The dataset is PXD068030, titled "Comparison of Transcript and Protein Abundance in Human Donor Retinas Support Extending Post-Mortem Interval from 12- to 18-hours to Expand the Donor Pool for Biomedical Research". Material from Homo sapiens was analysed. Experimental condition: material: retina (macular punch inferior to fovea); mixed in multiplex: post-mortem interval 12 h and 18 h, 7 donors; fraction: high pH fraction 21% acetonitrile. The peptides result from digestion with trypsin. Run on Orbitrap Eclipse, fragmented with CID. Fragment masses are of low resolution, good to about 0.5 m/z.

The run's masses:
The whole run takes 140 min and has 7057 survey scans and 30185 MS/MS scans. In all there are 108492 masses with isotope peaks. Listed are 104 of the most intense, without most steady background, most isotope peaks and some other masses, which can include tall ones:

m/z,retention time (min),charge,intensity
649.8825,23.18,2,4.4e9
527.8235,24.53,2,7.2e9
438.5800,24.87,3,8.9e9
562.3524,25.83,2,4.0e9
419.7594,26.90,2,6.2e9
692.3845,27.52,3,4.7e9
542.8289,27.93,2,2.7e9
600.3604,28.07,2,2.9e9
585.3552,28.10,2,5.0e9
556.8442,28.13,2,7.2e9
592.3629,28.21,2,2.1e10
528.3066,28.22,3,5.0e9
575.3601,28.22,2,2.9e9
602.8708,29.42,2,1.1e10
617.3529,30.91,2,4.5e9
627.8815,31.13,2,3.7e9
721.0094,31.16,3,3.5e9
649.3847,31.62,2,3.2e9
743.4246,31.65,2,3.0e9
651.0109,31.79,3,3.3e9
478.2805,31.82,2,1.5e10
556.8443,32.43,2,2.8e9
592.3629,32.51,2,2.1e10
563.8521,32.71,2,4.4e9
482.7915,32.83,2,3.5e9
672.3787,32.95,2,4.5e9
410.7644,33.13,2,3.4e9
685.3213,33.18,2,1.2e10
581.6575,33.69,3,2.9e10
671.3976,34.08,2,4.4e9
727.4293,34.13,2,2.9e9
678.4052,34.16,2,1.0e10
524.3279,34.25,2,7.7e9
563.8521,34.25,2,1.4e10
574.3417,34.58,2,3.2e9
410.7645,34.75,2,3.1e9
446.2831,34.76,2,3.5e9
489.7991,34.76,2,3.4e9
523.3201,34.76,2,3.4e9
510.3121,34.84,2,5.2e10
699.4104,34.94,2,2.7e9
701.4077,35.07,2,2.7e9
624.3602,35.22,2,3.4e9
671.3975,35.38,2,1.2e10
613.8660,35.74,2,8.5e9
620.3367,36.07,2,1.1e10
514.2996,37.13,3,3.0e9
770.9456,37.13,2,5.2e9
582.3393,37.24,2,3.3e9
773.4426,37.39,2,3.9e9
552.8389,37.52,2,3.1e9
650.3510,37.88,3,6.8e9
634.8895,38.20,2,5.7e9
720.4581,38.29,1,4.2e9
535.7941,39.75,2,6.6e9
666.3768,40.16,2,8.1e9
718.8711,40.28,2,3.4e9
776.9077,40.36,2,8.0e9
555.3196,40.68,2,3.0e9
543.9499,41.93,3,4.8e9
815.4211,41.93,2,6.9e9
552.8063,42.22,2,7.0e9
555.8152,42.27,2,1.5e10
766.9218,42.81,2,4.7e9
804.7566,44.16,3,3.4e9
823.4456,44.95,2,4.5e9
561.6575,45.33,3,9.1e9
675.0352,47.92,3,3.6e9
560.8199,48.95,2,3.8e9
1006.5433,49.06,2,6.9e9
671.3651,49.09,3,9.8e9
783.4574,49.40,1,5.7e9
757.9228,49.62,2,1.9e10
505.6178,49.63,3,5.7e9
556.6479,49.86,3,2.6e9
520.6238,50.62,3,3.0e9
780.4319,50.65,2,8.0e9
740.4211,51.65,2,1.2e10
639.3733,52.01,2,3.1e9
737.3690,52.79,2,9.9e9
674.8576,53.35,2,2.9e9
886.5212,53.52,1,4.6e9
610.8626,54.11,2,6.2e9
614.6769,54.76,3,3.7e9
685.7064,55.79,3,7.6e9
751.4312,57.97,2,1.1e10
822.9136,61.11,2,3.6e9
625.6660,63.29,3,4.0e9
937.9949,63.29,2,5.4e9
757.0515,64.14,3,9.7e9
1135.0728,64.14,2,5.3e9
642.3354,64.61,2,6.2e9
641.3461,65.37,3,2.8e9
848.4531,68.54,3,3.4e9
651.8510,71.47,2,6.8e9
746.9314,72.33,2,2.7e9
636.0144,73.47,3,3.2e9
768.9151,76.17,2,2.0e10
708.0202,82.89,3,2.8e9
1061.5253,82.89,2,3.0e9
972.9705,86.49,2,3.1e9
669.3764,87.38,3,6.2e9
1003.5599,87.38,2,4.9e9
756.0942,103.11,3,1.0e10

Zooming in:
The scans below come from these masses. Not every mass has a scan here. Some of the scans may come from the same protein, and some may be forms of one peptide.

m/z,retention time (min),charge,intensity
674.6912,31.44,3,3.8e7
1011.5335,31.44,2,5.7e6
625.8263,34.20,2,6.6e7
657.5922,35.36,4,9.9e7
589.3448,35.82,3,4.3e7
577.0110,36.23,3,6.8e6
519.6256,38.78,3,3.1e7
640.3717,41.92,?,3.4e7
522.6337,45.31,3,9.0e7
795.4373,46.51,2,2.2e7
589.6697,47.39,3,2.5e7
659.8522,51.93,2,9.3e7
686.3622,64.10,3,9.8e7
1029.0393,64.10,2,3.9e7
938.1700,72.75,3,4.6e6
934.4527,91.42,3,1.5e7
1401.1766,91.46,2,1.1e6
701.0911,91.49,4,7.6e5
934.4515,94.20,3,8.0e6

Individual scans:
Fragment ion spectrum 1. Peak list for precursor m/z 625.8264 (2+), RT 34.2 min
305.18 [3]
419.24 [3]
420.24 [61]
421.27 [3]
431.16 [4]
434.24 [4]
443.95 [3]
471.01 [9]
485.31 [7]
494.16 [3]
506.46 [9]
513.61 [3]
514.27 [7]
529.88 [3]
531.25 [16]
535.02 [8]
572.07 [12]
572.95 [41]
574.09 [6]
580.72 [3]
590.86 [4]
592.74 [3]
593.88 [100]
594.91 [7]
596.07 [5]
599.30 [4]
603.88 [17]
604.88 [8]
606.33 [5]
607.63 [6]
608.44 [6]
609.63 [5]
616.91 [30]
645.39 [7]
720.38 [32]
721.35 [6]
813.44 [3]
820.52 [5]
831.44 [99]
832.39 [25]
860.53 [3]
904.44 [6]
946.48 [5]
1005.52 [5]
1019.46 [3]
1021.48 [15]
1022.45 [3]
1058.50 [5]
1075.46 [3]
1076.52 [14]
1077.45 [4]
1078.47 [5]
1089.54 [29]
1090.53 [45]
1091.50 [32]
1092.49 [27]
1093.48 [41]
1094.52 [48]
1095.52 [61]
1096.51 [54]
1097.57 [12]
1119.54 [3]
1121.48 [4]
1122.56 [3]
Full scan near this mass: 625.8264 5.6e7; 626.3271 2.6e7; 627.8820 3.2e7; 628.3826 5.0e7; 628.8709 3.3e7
Interpreted peaks:
ion	m/z
y4+	434.24
y5+ +P	531.25
y6+ +N	645.39
y7+ +W	831.44
b1+ +[TMTpro]-D	420.24
b2+ +W	606.33
b3+ +N	720.38
b5+ +PS	904.44
b6+ +T	1005.52
b7+ +A	1076.52
y5-NH3+	514.27
y7-H2O+	813.44
b7-H2O+	1058.50
parent-H2O++	616.91
b1+ isotope	421.27
b3+ isotope	721.35
y7+ isotope	832.39
b7+ isotope	1077.45
Top candidate: [TMTpro]-DWNPSTAR
Certainty: almost certain
Alternative assignments: nothing close
Source protein: WD repeat-containing protein 47 (WDR47, O94967)

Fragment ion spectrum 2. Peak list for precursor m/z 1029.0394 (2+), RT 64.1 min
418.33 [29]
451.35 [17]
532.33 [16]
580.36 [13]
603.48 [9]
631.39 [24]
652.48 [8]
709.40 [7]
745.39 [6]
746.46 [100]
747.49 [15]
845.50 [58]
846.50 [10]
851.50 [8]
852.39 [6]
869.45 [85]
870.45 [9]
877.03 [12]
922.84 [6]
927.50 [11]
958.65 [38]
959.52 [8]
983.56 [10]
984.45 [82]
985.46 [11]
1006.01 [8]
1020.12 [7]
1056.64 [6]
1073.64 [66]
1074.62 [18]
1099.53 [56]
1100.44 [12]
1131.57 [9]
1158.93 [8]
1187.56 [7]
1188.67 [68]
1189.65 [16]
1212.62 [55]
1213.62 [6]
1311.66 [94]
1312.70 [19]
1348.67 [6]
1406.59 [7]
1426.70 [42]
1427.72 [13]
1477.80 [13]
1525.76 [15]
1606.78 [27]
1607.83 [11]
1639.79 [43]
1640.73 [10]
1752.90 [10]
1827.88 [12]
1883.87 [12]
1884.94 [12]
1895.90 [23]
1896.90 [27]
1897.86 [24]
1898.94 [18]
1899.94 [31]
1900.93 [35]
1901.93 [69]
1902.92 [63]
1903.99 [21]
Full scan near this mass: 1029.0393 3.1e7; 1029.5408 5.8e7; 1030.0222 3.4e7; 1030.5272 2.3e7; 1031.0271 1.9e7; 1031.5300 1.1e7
Interpreted peaks:
ion	m/z
y1+ +K[TMTpro]	451.35
y2+ +E	580.36
y3+ +E	709.40
y4+ +C[Carbamidomethyl]	869.45
y5+ +D	984.45
y6+ +D	1099.53
y7+ +I	1212.62
y8+ +V	1311.66
y9+ +D	1426.70
y10+ +V	1525.76
y11+ +N	1639.79
b1+ +[TMTpro]-L	418.33
b2+ +N	532.33
b3+ +V	631.39
b4+ +D	746.46
b5+ +V	845.50
b6+ +I	958.65
b7+ +D	1073.64
b8+ +D	1188.67
b9+ +C[Carbamidomethyl]	1348.67
b10+ +E	1477.80
b11+ +E	1606.78
y4-H2O+	851.50
b7-NH3+	1056.64
a3+	603.48
parent-H2O++	1020.12
b4+ isotope	747.49
b5+ isotope	846.50
y4+ isotope	870.45
b6+ isotope	959.52
y5+ isotope	985.46
b7+ isotope	1074.62
y6+ isotope	1100.44
b8+ isotope	1189.65
y7+ isotope	1213.62
y8+ isotope	1312.70
y9+ isotope	1427.72
b11+ isotope	1607.83
y11+ isotope	1640.73
Top candidate: [TMTpro]-LNVDVIDDC[Carbamidomethyl]EEK[TMTpro]
Certainty: almost certain
Alternative assignments: nothing close
Source protein: Cone cGMP-specific 3',5'-cyclic phosphodiesterase subunit alpha' (PDE6C, P51160)

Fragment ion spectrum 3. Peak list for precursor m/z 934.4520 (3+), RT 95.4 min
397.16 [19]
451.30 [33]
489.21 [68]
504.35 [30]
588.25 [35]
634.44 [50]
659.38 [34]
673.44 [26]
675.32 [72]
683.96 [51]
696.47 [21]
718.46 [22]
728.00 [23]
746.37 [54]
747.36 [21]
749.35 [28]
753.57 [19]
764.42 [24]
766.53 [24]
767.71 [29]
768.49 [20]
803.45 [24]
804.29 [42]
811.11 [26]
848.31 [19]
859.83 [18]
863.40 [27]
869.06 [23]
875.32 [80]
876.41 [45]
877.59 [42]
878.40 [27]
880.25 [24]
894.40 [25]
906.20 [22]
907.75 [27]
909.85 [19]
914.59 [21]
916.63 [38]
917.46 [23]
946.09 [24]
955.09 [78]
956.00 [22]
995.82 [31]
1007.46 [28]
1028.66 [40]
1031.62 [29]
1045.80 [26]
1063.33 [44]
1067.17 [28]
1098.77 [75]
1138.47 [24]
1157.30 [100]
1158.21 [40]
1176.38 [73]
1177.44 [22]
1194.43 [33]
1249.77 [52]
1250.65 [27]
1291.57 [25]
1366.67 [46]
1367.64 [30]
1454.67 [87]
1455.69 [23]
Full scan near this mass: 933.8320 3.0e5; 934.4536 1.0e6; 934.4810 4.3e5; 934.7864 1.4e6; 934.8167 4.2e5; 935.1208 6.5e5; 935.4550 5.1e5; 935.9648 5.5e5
Interpreted peaks:
ion	m/z
y4+	489.21
y5+ +V	588.25
y6+ +A	659.38
y7+ +S	746.37
y8+ +E	875.32
y11+ +DSV	1176.38
y13++ +C[Carbamidomethyl]V	718.46
y14++ +V	767.71
b3+ +[TMTpro]-AGA	504.35
b7+	894.40
b8+ +L	1007.46
b9+ +M	1138.47
b11+ +EV	1366.67
b15++	914.59
b17++ +VE	1028.66
b20++ +SAV	1157.30
b22++ +NA	1249.77
y8+ isotope	876.41
y11+ isotope	1177.44
b11+ isotope	1367.64
Top candidate: [TMTpro]-AGAAN[Deamidated]GFLMEVC[Carbamidomethyl]VDSVESAVNAER
Certainty: highly likely
Alternative assignments: nothing close
Source protein: Copper homeostasis protein cutC homolog (CUTC, Q9NTM9)

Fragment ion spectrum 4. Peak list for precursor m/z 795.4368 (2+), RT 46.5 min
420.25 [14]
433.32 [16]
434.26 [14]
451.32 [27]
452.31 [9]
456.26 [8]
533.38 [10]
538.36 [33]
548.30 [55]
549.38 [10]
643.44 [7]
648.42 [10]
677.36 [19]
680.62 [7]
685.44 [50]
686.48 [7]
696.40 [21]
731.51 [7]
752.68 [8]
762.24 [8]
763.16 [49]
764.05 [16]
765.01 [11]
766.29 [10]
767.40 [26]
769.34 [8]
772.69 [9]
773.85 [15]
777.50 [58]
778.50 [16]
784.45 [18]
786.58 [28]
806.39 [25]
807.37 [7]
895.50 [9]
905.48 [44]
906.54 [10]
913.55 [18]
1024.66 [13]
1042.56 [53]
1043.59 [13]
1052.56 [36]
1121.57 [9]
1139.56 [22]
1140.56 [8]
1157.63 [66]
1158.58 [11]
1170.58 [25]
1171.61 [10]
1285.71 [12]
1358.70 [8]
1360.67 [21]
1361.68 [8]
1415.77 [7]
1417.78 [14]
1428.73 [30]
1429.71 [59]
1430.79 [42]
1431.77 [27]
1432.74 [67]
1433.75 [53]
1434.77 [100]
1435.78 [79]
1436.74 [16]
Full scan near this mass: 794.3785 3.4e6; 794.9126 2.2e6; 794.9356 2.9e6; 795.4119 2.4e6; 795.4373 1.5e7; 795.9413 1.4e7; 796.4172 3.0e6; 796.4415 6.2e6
Interpreted peaks:
ion	m/z
y1+ +K[TMTpro]	451.32
y2+ +S	538.36
y3+ +F	685.44
y4+ +V	784.45
y5+ +E	913.55
y6+ +E	1042.56
y7+ +D	1157.63
b1+ +[TMTpro]-Q	433.32
b2+ +D	548.30
b3+ +E	677.36
b4+ +E	806.39
b5+ +V	905.48
b6+ +F	1052.56
b7+ +S	1139.56
y5-H2O+	895.50
b7-H2O+	1121.57
parent-H2O++	786.58
y1+ isotope	452.31
b2+ isotope	549.38
y3+ isotope	686.48
b4+ isotope	807.37
b5+ isotope	906.54
y6+ isotope	1043.59
y7+ isotope	1158.58
Top candidate: [TMTpro]-QDEEVFSK[TMTpro]
Certainty: almost certain
Alternative assignments: nothing close
Source protein: Cone cGMP-specific 3',5'-cyclic phosphodiesterase subunit alpha' (PDE6C, P51160)

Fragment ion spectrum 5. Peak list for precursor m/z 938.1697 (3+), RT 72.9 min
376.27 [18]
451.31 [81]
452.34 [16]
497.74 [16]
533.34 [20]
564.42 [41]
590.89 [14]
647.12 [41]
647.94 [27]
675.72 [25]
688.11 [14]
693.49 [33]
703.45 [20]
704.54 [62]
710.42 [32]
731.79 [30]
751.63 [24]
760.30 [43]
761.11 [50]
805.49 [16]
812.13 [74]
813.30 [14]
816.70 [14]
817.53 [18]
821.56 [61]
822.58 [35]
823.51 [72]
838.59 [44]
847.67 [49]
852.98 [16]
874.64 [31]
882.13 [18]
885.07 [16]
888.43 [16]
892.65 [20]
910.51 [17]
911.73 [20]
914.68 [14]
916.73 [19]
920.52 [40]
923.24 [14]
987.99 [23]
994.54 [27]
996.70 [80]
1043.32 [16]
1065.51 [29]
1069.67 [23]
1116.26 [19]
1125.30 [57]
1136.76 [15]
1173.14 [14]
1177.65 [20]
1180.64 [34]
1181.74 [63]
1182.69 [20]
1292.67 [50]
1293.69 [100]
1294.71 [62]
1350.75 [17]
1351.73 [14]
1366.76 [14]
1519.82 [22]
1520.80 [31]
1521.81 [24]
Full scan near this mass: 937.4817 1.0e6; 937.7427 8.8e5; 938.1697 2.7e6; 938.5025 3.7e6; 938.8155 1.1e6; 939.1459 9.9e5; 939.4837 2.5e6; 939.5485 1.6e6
Interpreted peaks:
ion	m/z
y1+ +K[TMTpro]	451.31
y2+ +I	564.42
y3+ +E	693.49
y4+ +Q	821.56
y7+ +N[Deamidated]QI	1177.65
y8+ +D	1292.67
y8++	647.12
y9++ +L	703.45
y10++ +G	731.79
y11+ +G	1519.82
y11++	760.30
y13++ +DI	874.64
b1+ +[TMTpro]-A	376.27
b6+	994.54
b6++	497.74
b7+ +A	1065.51
b7++	533.34
b8+ +D	1180.64
b8++	590.89
b9+ +I	1293.69
b10+ +G	1350.75
b10++	675.72
b11++ +G	704.54
b12+ +L	1520.80
b12++	761.11
b16++	996.70
b18++ +QE	1125.30
b19++ +I	1181.74
b18-H2O++	1116.26
y1+ isotope	452.34
y4+ isotope	822.58
b9+ isotope	1294.71
b10+ isotope	1351.73
b12+ isotope	1521.81
Top candidate: [TMTpro]-APQETYADIGGLDN[Deamidated]QIQEIK[TMTpro]
Certainty: more likely than not
Alternative assignments: [TMTpro]-APQETYADIGGLDNQ[Deamidated]IQEIK[TMTpro] - less likely
Same sequence; the site is what is uncertain.
Source protein: 26S proteasome regulatory subunit 4 (PSMC1, P62191)

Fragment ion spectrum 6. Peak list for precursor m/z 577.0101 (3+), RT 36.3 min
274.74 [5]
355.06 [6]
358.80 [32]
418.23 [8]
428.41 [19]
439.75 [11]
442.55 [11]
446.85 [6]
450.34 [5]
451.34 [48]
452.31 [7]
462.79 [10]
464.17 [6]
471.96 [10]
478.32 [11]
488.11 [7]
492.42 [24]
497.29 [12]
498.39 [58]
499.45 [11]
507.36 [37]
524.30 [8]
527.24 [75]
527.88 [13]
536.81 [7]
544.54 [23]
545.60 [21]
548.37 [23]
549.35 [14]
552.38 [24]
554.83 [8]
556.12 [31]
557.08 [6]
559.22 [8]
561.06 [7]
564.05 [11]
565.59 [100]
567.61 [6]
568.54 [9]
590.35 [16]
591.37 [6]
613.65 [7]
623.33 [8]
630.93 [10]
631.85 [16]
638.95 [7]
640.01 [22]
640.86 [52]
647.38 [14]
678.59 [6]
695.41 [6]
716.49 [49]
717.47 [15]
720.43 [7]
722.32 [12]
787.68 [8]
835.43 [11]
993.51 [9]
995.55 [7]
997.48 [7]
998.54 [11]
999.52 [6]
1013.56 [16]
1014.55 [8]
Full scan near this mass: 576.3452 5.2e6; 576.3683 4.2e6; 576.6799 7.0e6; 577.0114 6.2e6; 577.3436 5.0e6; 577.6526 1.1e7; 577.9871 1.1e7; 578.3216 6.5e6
Interpreted peaks:
ion	m/z
y1+ +K[TMTpro]	451.34
y2+ +P	548.37
y2++	274.74
y4+ +PA	716.49
y4++	358.80
y5+ +A	787.68
b5++	428.41
b6++ +S	471.96
b7+ +A	1013.56
b7++	507.36
b8++ +P	556.12
b10++ +AP	640.01
b6-H2O++	462.79
b7-H2O+	995.55
b7-H2O++	498.39
b10-H2O++	630.93
y1+ isotope	452.31
y4+ isotope	717.47
b7+ isotope	1014.55
Top candidate: [Acetyl]-PDPAK[TMTpro]SAPAPK[TMTpro]
Certainty: highly likely
Alternative assignments: nothing close
Source protein: Histone H2B type 1-H (H2BC9, Q93079) (or a close relative)

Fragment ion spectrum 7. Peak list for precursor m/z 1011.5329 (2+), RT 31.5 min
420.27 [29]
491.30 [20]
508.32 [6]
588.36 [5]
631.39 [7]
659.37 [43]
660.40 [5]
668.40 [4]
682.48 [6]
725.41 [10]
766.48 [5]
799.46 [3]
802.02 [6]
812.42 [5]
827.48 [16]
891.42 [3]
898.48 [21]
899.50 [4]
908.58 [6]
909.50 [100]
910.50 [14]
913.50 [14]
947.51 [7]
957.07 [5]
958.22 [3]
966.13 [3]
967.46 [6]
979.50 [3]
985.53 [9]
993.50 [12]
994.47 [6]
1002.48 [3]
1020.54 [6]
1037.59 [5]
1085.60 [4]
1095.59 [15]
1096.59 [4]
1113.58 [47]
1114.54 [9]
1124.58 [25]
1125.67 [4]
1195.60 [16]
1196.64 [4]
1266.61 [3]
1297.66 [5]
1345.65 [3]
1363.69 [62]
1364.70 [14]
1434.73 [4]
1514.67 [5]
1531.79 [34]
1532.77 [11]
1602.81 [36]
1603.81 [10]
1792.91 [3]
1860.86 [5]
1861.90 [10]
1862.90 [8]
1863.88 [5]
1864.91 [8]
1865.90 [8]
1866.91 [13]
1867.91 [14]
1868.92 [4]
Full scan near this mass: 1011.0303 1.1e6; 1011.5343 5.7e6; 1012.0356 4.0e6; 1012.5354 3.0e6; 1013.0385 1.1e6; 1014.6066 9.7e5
Interpreted peaks:
ion	m/z
y2+ +GK[TMTpro]	508.32
y3+ +C[Carbamidomethyl]	668.40
y4+ +G	725.41
y5+ +S	812.42
y6+ +P	909.50
y7+ +Q	1037.59
y8+ +S	1124.58
y9+ +A	1195.60
y10+ +A	1266.61
y11+ +P	1363.69
y11++	682.48
y12+ +A	1434.73
y13+ +P	1531.79
y13++	766.48
y14+ +A	1602.81
y14++	802.02
b1+ +[TMTpro]-D	420.27
b2+ +A	491.30
b3+ +P	588.36
b4+ +A	659.37
b6+ +PA	827.48
b7+ +A	898.48
b8+ +S	985.53
b9+ +Q	1113.58
b11+ +PS	1297.66
y6-H2O+	891.42
y7-NH3+	1020.54
y11-H2O+	1345.65
b8-H2O+	967.46
b9-H2O+	1095.59
a4+	631.39
a6+	799.46
a9+	1085.60
parent-H2O++	1002.48
b4+ isotope	660.40
b7+ isotope	899.50
y6+ isotope	910.50
b9+ isotope	1114.54
y8+ isotope	1125.67
y9+ isotope	1196.64
y11+ isotope	1364.70
y13+ isotope	1532.77
y14+ isotope	1603.81
Top candidate: [TMTpro]-DAPAPAASQPSGC[Carbamidomethyl]GK[TMTpro]
Certainty: almost certain
Alternative assignments: nothing close
Source protein: Selenocysteine lyase (SCLY, Q96I15)

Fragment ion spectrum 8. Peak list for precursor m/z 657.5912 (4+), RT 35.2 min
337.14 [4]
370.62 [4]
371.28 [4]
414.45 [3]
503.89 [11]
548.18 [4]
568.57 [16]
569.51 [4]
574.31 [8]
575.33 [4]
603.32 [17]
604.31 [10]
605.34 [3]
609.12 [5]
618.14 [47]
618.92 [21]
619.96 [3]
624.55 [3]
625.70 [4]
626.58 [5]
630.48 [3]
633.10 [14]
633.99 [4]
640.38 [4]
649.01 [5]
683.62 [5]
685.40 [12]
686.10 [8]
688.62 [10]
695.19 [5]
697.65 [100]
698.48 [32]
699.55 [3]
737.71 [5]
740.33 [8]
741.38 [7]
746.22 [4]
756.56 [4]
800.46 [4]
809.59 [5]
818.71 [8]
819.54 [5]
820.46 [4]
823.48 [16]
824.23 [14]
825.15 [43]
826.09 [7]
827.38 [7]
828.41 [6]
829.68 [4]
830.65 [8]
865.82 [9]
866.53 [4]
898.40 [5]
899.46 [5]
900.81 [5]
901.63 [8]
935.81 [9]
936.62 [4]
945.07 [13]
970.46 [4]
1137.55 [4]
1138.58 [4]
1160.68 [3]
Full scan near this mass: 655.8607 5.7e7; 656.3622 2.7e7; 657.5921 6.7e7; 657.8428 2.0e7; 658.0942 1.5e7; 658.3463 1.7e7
Interpreted peaks:
ion	m/z
y5+	603.32
y6+ +H	740.33
y7+ +S	827.38
y8+ +A	898.40
y11+ +PAA	1137.55
y12++ +P	618.14
y16+++	685.40
b3+ +[TMTpro]-GPD	574.31
b4++ +K[TMTpro]	503.89
b5++ +E	568.57
b6++ +E	633.10
b7++ +E	697.65
b11++	865.82
b3+ isotope	575.33
Top candidate: [TMTpro]-GPDK[TMTpro]EEEPPAAASHGQGWR
Certainty: almost certain
Alternative assignments: nothing close
Source protein: Isoform 3 of Seipin (BSCL2, Q96G97-4)

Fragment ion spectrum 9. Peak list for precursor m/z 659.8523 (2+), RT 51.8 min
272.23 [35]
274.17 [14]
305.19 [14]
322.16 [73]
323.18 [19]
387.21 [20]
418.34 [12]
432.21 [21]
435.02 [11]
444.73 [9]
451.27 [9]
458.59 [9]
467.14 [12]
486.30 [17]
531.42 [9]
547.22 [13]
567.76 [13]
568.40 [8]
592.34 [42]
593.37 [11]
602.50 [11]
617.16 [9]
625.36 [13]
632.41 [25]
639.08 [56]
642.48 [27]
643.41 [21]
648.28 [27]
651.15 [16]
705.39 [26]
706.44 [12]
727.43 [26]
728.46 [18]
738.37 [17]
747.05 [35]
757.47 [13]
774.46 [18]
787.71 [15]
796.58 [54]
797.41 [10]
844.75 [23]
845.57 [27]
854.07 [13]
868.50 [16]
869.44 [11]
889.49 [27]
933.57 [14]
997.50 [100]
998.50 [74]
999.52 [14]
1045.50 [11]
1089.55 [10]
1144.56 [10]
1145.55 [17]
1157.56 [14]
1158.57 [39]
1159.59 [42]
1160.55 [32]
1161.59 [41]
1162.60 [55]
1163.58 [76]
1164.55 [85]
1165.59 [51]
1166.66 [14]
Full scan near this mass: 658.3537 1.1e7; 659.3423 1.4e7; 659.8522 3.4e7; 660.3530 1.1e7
Interpreted peaks:
ion	m/z
y2+ +FR	322.16
y3+ +E	451.27
y5+ +LY	727.43
b3+ +[TMTpro]-SAE	592.34
b4+ +L	705.39
b5+ +Y	868.50
b6+ +E	997.50
b7+ +F	1144.56
y2-NH3+	305.19
b3+ isotope	593.37
b4+ isotope	706.44
b5+ isotope	869.44
b6+ isotope	998.50
Top candidate: [TMTpro]-SAELYEFR
Certainty: highly likely
Alternative assignments: nothing close
Source protein: Cone cGMP-specific 3',5'-cyclic phosphodiesterase subunit alpha' (PDE6C, P51160)

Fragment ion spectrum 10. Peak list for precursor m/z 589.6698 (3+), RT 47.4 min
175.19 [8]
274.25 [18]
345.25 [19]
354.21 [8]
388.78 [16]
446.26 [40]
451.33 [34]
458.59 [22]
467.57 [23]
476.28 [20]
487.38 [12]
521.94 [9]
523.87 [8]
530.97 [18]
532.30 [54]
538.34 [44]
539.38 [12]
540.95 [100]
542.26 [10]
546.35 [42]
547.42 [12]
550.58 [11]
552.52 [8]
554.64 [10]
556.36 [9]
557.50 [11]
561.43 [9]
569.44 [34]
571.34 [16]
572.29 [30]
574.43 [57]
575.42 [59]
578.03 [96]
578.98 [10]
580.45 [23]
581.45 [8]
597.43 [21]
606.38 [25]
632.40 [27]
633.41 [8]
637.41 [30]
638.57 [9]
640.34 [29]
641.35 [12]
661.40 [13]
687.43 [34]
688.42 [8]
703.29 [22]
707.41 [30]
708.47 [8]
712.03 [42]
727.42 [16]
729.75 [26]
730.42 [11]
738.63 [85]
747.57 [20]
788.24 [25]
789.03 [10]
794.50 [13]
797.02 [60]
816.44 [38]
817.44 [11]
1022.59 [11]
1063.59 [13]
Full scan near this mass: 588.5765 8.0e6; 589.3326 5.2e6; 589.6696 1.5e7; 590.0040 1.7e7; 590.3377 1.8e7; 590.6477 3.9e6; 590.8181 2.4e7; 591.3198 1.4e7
Interpreted peaks:
ion	m/z
y1+ +R	175.19
y2+ +V	274.25
y3+ +A	345.25
y4+ +T	446.26
y5+ +Q	574.43
y6+ +I	687.43
y7+ +E	816.44
y8++ +R[Deamidated]	487.38
y9++ +S	530.97
b3+ +[TMTpro]-STI	606.38
b4+ +T	707.41
b5+ +S	794.50
b6++ +R[Deamidated]	476.28
b7++ +E	540.95
b8++ +I	597.43
b9++ +Q	661.40
b10++ +T	712.03
b11++ +A	747.57
b12++ +V	797.02
y5-H2O+	556.36
y9-H2O++	521.94
b11-H2O++	738.63
y9+++ or b4++	354.21
b4+ isotope	708.47
y7+ isotope	817.44
Top candidate: [TMTpro]-STITSR[Deamidated]EIQTAVR
Certainty: highly likely
Alternative assignments: nothing close
Source protein: Histone H2B type 1-H (H2BC9, Q93079) (or a close relative)

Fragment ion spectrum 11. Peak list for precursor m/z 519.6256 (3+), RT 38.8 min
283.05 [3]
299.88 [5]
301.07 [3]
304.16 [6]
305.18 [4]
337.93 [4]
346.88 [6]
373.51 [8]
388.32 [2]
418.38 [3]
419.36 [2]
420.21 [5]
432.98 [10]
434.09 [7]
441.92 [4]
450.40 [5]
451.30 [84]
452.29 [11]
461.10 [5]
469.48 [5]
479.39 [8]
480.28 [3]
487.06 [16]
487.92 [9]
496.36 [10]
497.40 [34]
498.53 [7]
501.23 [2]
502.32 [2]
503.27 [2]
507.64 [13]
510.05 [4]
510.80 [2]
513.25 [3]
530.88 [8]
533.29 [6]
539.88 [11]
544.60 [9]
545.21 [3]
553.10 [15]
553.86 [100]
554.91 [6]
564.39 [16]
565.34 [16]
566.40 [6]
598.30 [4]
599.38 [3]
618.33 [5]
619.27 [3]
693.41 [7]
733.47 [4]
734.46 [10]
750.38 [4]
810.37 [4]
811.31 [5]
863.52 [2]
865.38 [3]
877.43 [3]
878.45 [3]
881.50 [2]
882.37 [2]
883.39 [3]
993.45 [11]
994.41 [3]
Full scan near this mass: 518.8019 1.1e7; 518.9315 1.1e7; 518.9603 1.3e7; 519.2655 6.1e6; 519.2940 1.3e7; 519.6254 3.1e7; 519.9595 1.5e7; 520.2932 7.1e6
Interpreted peaks:
ion	m/z
y1+ +K[TMTpro]	451.30
y2+ +I	564.39
y5++ +GDQ	432.98
b2+ +[TMTpro]-EV	533.29
b3+ +C[Carbamidomethyl]	693.41
b4+ +G	750.38
b5+ +D	865.38
b6+ +Q	993.45
b6++	497.40
b7++ +I	553.86
y1+ isotope	452.29
b6+ isotope	994.41
Top candidate: [TMTpro]-EVC[Carbamidomethyl]GDQIK[TMTpro]
Certainty: almost certain
Alternative assignments: nothing close
Source protein: Isoform 3 of Seipin (BSCL2, Q96G97-4)

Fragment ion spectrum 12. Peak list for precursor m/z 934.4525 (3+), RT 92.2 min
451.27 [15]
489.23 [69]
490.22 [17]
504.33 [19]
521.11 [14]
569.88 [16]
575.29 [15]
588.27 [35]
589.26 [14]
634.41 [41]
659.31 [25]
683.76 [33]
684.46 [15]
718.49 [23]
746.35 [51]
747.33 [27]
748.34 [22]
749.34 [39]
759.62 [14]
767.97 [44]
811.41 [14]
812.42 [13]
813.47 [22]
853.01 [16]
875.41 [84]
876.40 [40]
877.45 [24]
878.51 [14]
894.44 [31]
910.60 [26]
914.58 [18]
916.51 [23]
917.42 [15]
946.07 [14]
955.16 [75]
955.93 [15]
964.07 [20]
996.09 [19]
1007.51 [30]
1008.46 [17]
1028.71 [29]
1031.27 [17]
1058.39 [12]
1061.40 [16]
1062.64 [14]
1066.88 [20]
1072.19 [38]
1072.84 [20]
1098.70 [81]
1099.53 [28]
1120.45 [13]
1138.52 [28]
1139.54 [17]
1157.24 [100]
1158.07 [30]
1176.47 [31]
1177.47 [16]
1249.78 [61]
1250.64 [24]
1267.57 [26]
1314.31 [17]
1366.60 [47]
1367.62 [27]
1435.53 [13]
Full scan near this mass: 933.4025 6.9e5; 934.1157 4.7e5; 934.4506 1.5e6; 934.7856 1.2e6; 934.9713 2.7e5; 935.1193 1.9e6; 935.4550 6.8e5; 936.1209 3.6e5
Same precursor as scan 3, but 3 min earlier. The peaks in common include that scan's y4+, y5+, y6+, y7+, y8+, y11+, y13++ and y14++.
Interpreted peaks:
ion	m/z
y4+	489.23
y5+ +V	588.27
y6+ +A	659.31
y7+ +S	746.35
y8+ +E	875.41
y10+ +SV	1061.40
y11+ +D	1176.47
y13+ +C[Carbamidomethyl]V	1435.53
y13++	718.49
y14++ +V	767.97
b3+ +[TMTpro]-AGA	504.33
b4+ +A	575.29
b7+ +N[Deamidated]GF	894.44
b8+ +L	1007.51
b9+ +M	1138.52
b10+ +E	1267.57
b11+ +V	1366.60
b13++ +C[Carbamidomethyl]V	813.47
b15++ +DS	914.58
b16++ +V	964.07
b17++ +E	1028.71
b18++ +S	1072.19
b20++ +AV	1157.24
b22++ +NA	1249.78
b23++ +E	1314.31
b9-H2O+	1120.45
b16-H2O++	955.16
b19-H2O++	1098.70
y4+ isotope	490.22
y5+ isotope	589.26
y8+ isotope	876.40
b8+ isotope	1008.46
b9+ isotope	1139.54
y11+ isotope	1177.47
b11+ isotope	1367.62
Top candidate: [TMTpro]-AGAAN[Deamidated]GFLMEVC[Carbamidomethyl]VDSVESAVNAER
Certainty: highly likely
Alternative assignments: nothing close
Source protein: Copper homeostasis protein cutC homolog (CUTC, Q9NTM9)

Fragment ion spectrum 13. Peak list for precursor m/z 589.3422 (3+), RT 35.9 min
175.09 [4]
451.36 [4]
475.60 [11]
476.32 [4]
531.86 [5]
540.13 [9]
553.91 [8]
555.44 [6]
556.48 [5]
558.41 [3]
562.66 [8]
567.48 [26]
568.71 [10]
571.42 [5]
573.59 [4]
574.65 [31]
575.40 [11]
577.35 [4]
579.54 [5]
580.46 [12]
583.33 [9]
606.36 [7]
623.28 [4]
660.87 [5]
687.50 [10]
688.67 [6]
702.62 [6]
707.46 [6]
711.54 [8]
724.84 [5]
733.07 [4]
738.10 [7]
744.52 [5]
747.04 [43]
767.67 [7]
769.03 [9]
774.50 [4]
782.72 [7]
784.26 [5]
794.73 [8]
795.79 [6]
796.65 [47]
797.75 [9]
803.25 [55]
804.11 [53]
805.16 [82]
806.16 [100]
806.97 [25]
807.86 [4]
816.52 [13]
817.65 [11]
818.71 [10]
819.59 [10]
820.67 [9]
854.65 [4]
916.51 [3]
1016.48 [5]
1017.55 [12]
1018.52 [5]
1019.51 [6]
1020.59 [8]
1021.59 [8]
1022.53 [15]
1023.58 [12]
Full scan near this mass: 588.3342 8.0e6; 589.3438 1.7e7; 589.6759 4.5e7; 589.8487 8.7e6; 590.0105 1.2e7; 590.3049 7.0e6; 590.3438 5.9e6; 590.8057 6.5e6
Compared with scan 10, this peptide measures about 0.98 Da lighter. Recurring here: that scan's b3+, b4+, b10++, b12++, y1+, y5+, y6+ and y7+.
Interpreted peaks:
ion	m/z
y1+ +R	175.09
y5+	574.65
y6+ +I	687.50
y7+ +E	816.52
b3+ +[TMTpro]-STI	606.36
b4+ +T	707.46
b7++ +SRE	540.13
b9++ +IQ	660.87
b10++ +T	711.54
b11++ +A	747.04
b12++ +V	796.65
y6+ isotope	688.67
Top candidate: [TMTpro]-STITSREIQTAVR
Certainty: almost certain
Alternative assignments: nothing close
Source protein: Histone H2B type 1-H (H2BC9, Q93079) (or a close relative)

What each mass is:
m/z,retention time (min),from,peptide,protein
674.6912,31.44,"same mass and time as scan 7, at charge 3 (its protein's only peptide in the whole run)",[TMTpro]-DAPAPAASQPSGC[Carbamidomethyl]GK[TMTpro],SCLY (rests on one peptide)
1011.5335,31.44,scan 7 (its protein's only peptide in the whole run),[TMTpro]-DAPAPAASQPSGC[Carbamidomethyl]GK[TMTpro],SCLY (rests on one peptide)
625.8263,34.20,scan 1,[TMTpro]-DWNPSTAR,WDR47
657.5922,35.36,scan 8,[TMTpro]-GPDK[TMTpro]EEEPPAAASHGQGWR,BSCL2
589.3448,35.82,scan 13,[TMTpro]-STITSREIQTAVR,H2BC9 (or a close relative)
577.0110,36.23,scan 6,[Acetyl]-PDPAK[TMTpro]SAPAPK[TMTpro],H2BC9 (or a close relative)
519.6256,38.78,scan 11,[TMTpro]-EVC[Carbamidomethyl]GDQIK[TMTpro],BSCL2
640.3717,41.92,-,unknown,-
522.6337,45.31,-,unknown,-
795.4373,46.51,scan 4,[TMTpro]-QDEEVFSK[TMTpro],PDE6C
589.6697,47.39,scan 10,[TMTpro]-STITSR[Deamidated]EIQTAVR,H2BC9 (or a close relative)
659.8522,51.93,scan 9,[TMTpro]-SAELYEFR,PDE6C
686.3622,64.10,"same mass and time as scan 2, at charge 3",[TMTpro]-LNVDVIDDC[Carbamidomethyl]EEK[TMTpro],PDE6C
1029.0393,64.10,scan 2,[TMTpro]-LNVDVIDDC[Carbamidomethyl]EEK[TMTpro],PDE6C
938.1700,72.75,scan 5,[TMTpro]-APQETYADIGGLDN[Deamidated]QIQEIK[TMTpro] (site uncertain),PSMC1
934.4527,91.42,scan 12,[TMTpro]-AGAAN[Deamidated]GFLMEVC[Carbamidomethyl]VDSVESAVNAER,CUTC
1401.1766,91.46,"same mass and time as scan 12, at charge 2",[TMTpro]-AGAAN[Deamidated]GFLMEVC[Carbamidomethyl]VDSVESAVNAER,CUTC
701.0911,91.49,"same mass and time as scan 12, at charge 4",[TMTpro]-AGAAN[Deamidated]GFLMEVC[Carbamidomethyl]VDSVESAVNAER,CUTC
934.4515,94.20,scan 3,[TMTpro]-AGAAN[Deamidated]GFLMEVC[Carbamidomethyl]VDSVESAVNAER,CUTC

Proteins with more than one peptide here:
- Scans 2, 4 and 9: 3 peptides of Cone cGMP-specific 3',5'-cyclic phosphodiesterase subunit alpha' (PDE6C, P51160). These scans cover residues 208-215, 477-488 and 503-510 of its 858 residues.
- Scans 6, 10 and 13: 2 peptides of Histone H2B type 1-H (H2BC9, Q93079). These scans cover residues 2-12 and 88-100 of its 126 residues. Each could also come from a close relative.
- Scans 8 and 11: 2 peptides of Isoform 3 of Seipin (BSCL2, Q96G97-4). These scans cover residues 16-42 of its 462 residues.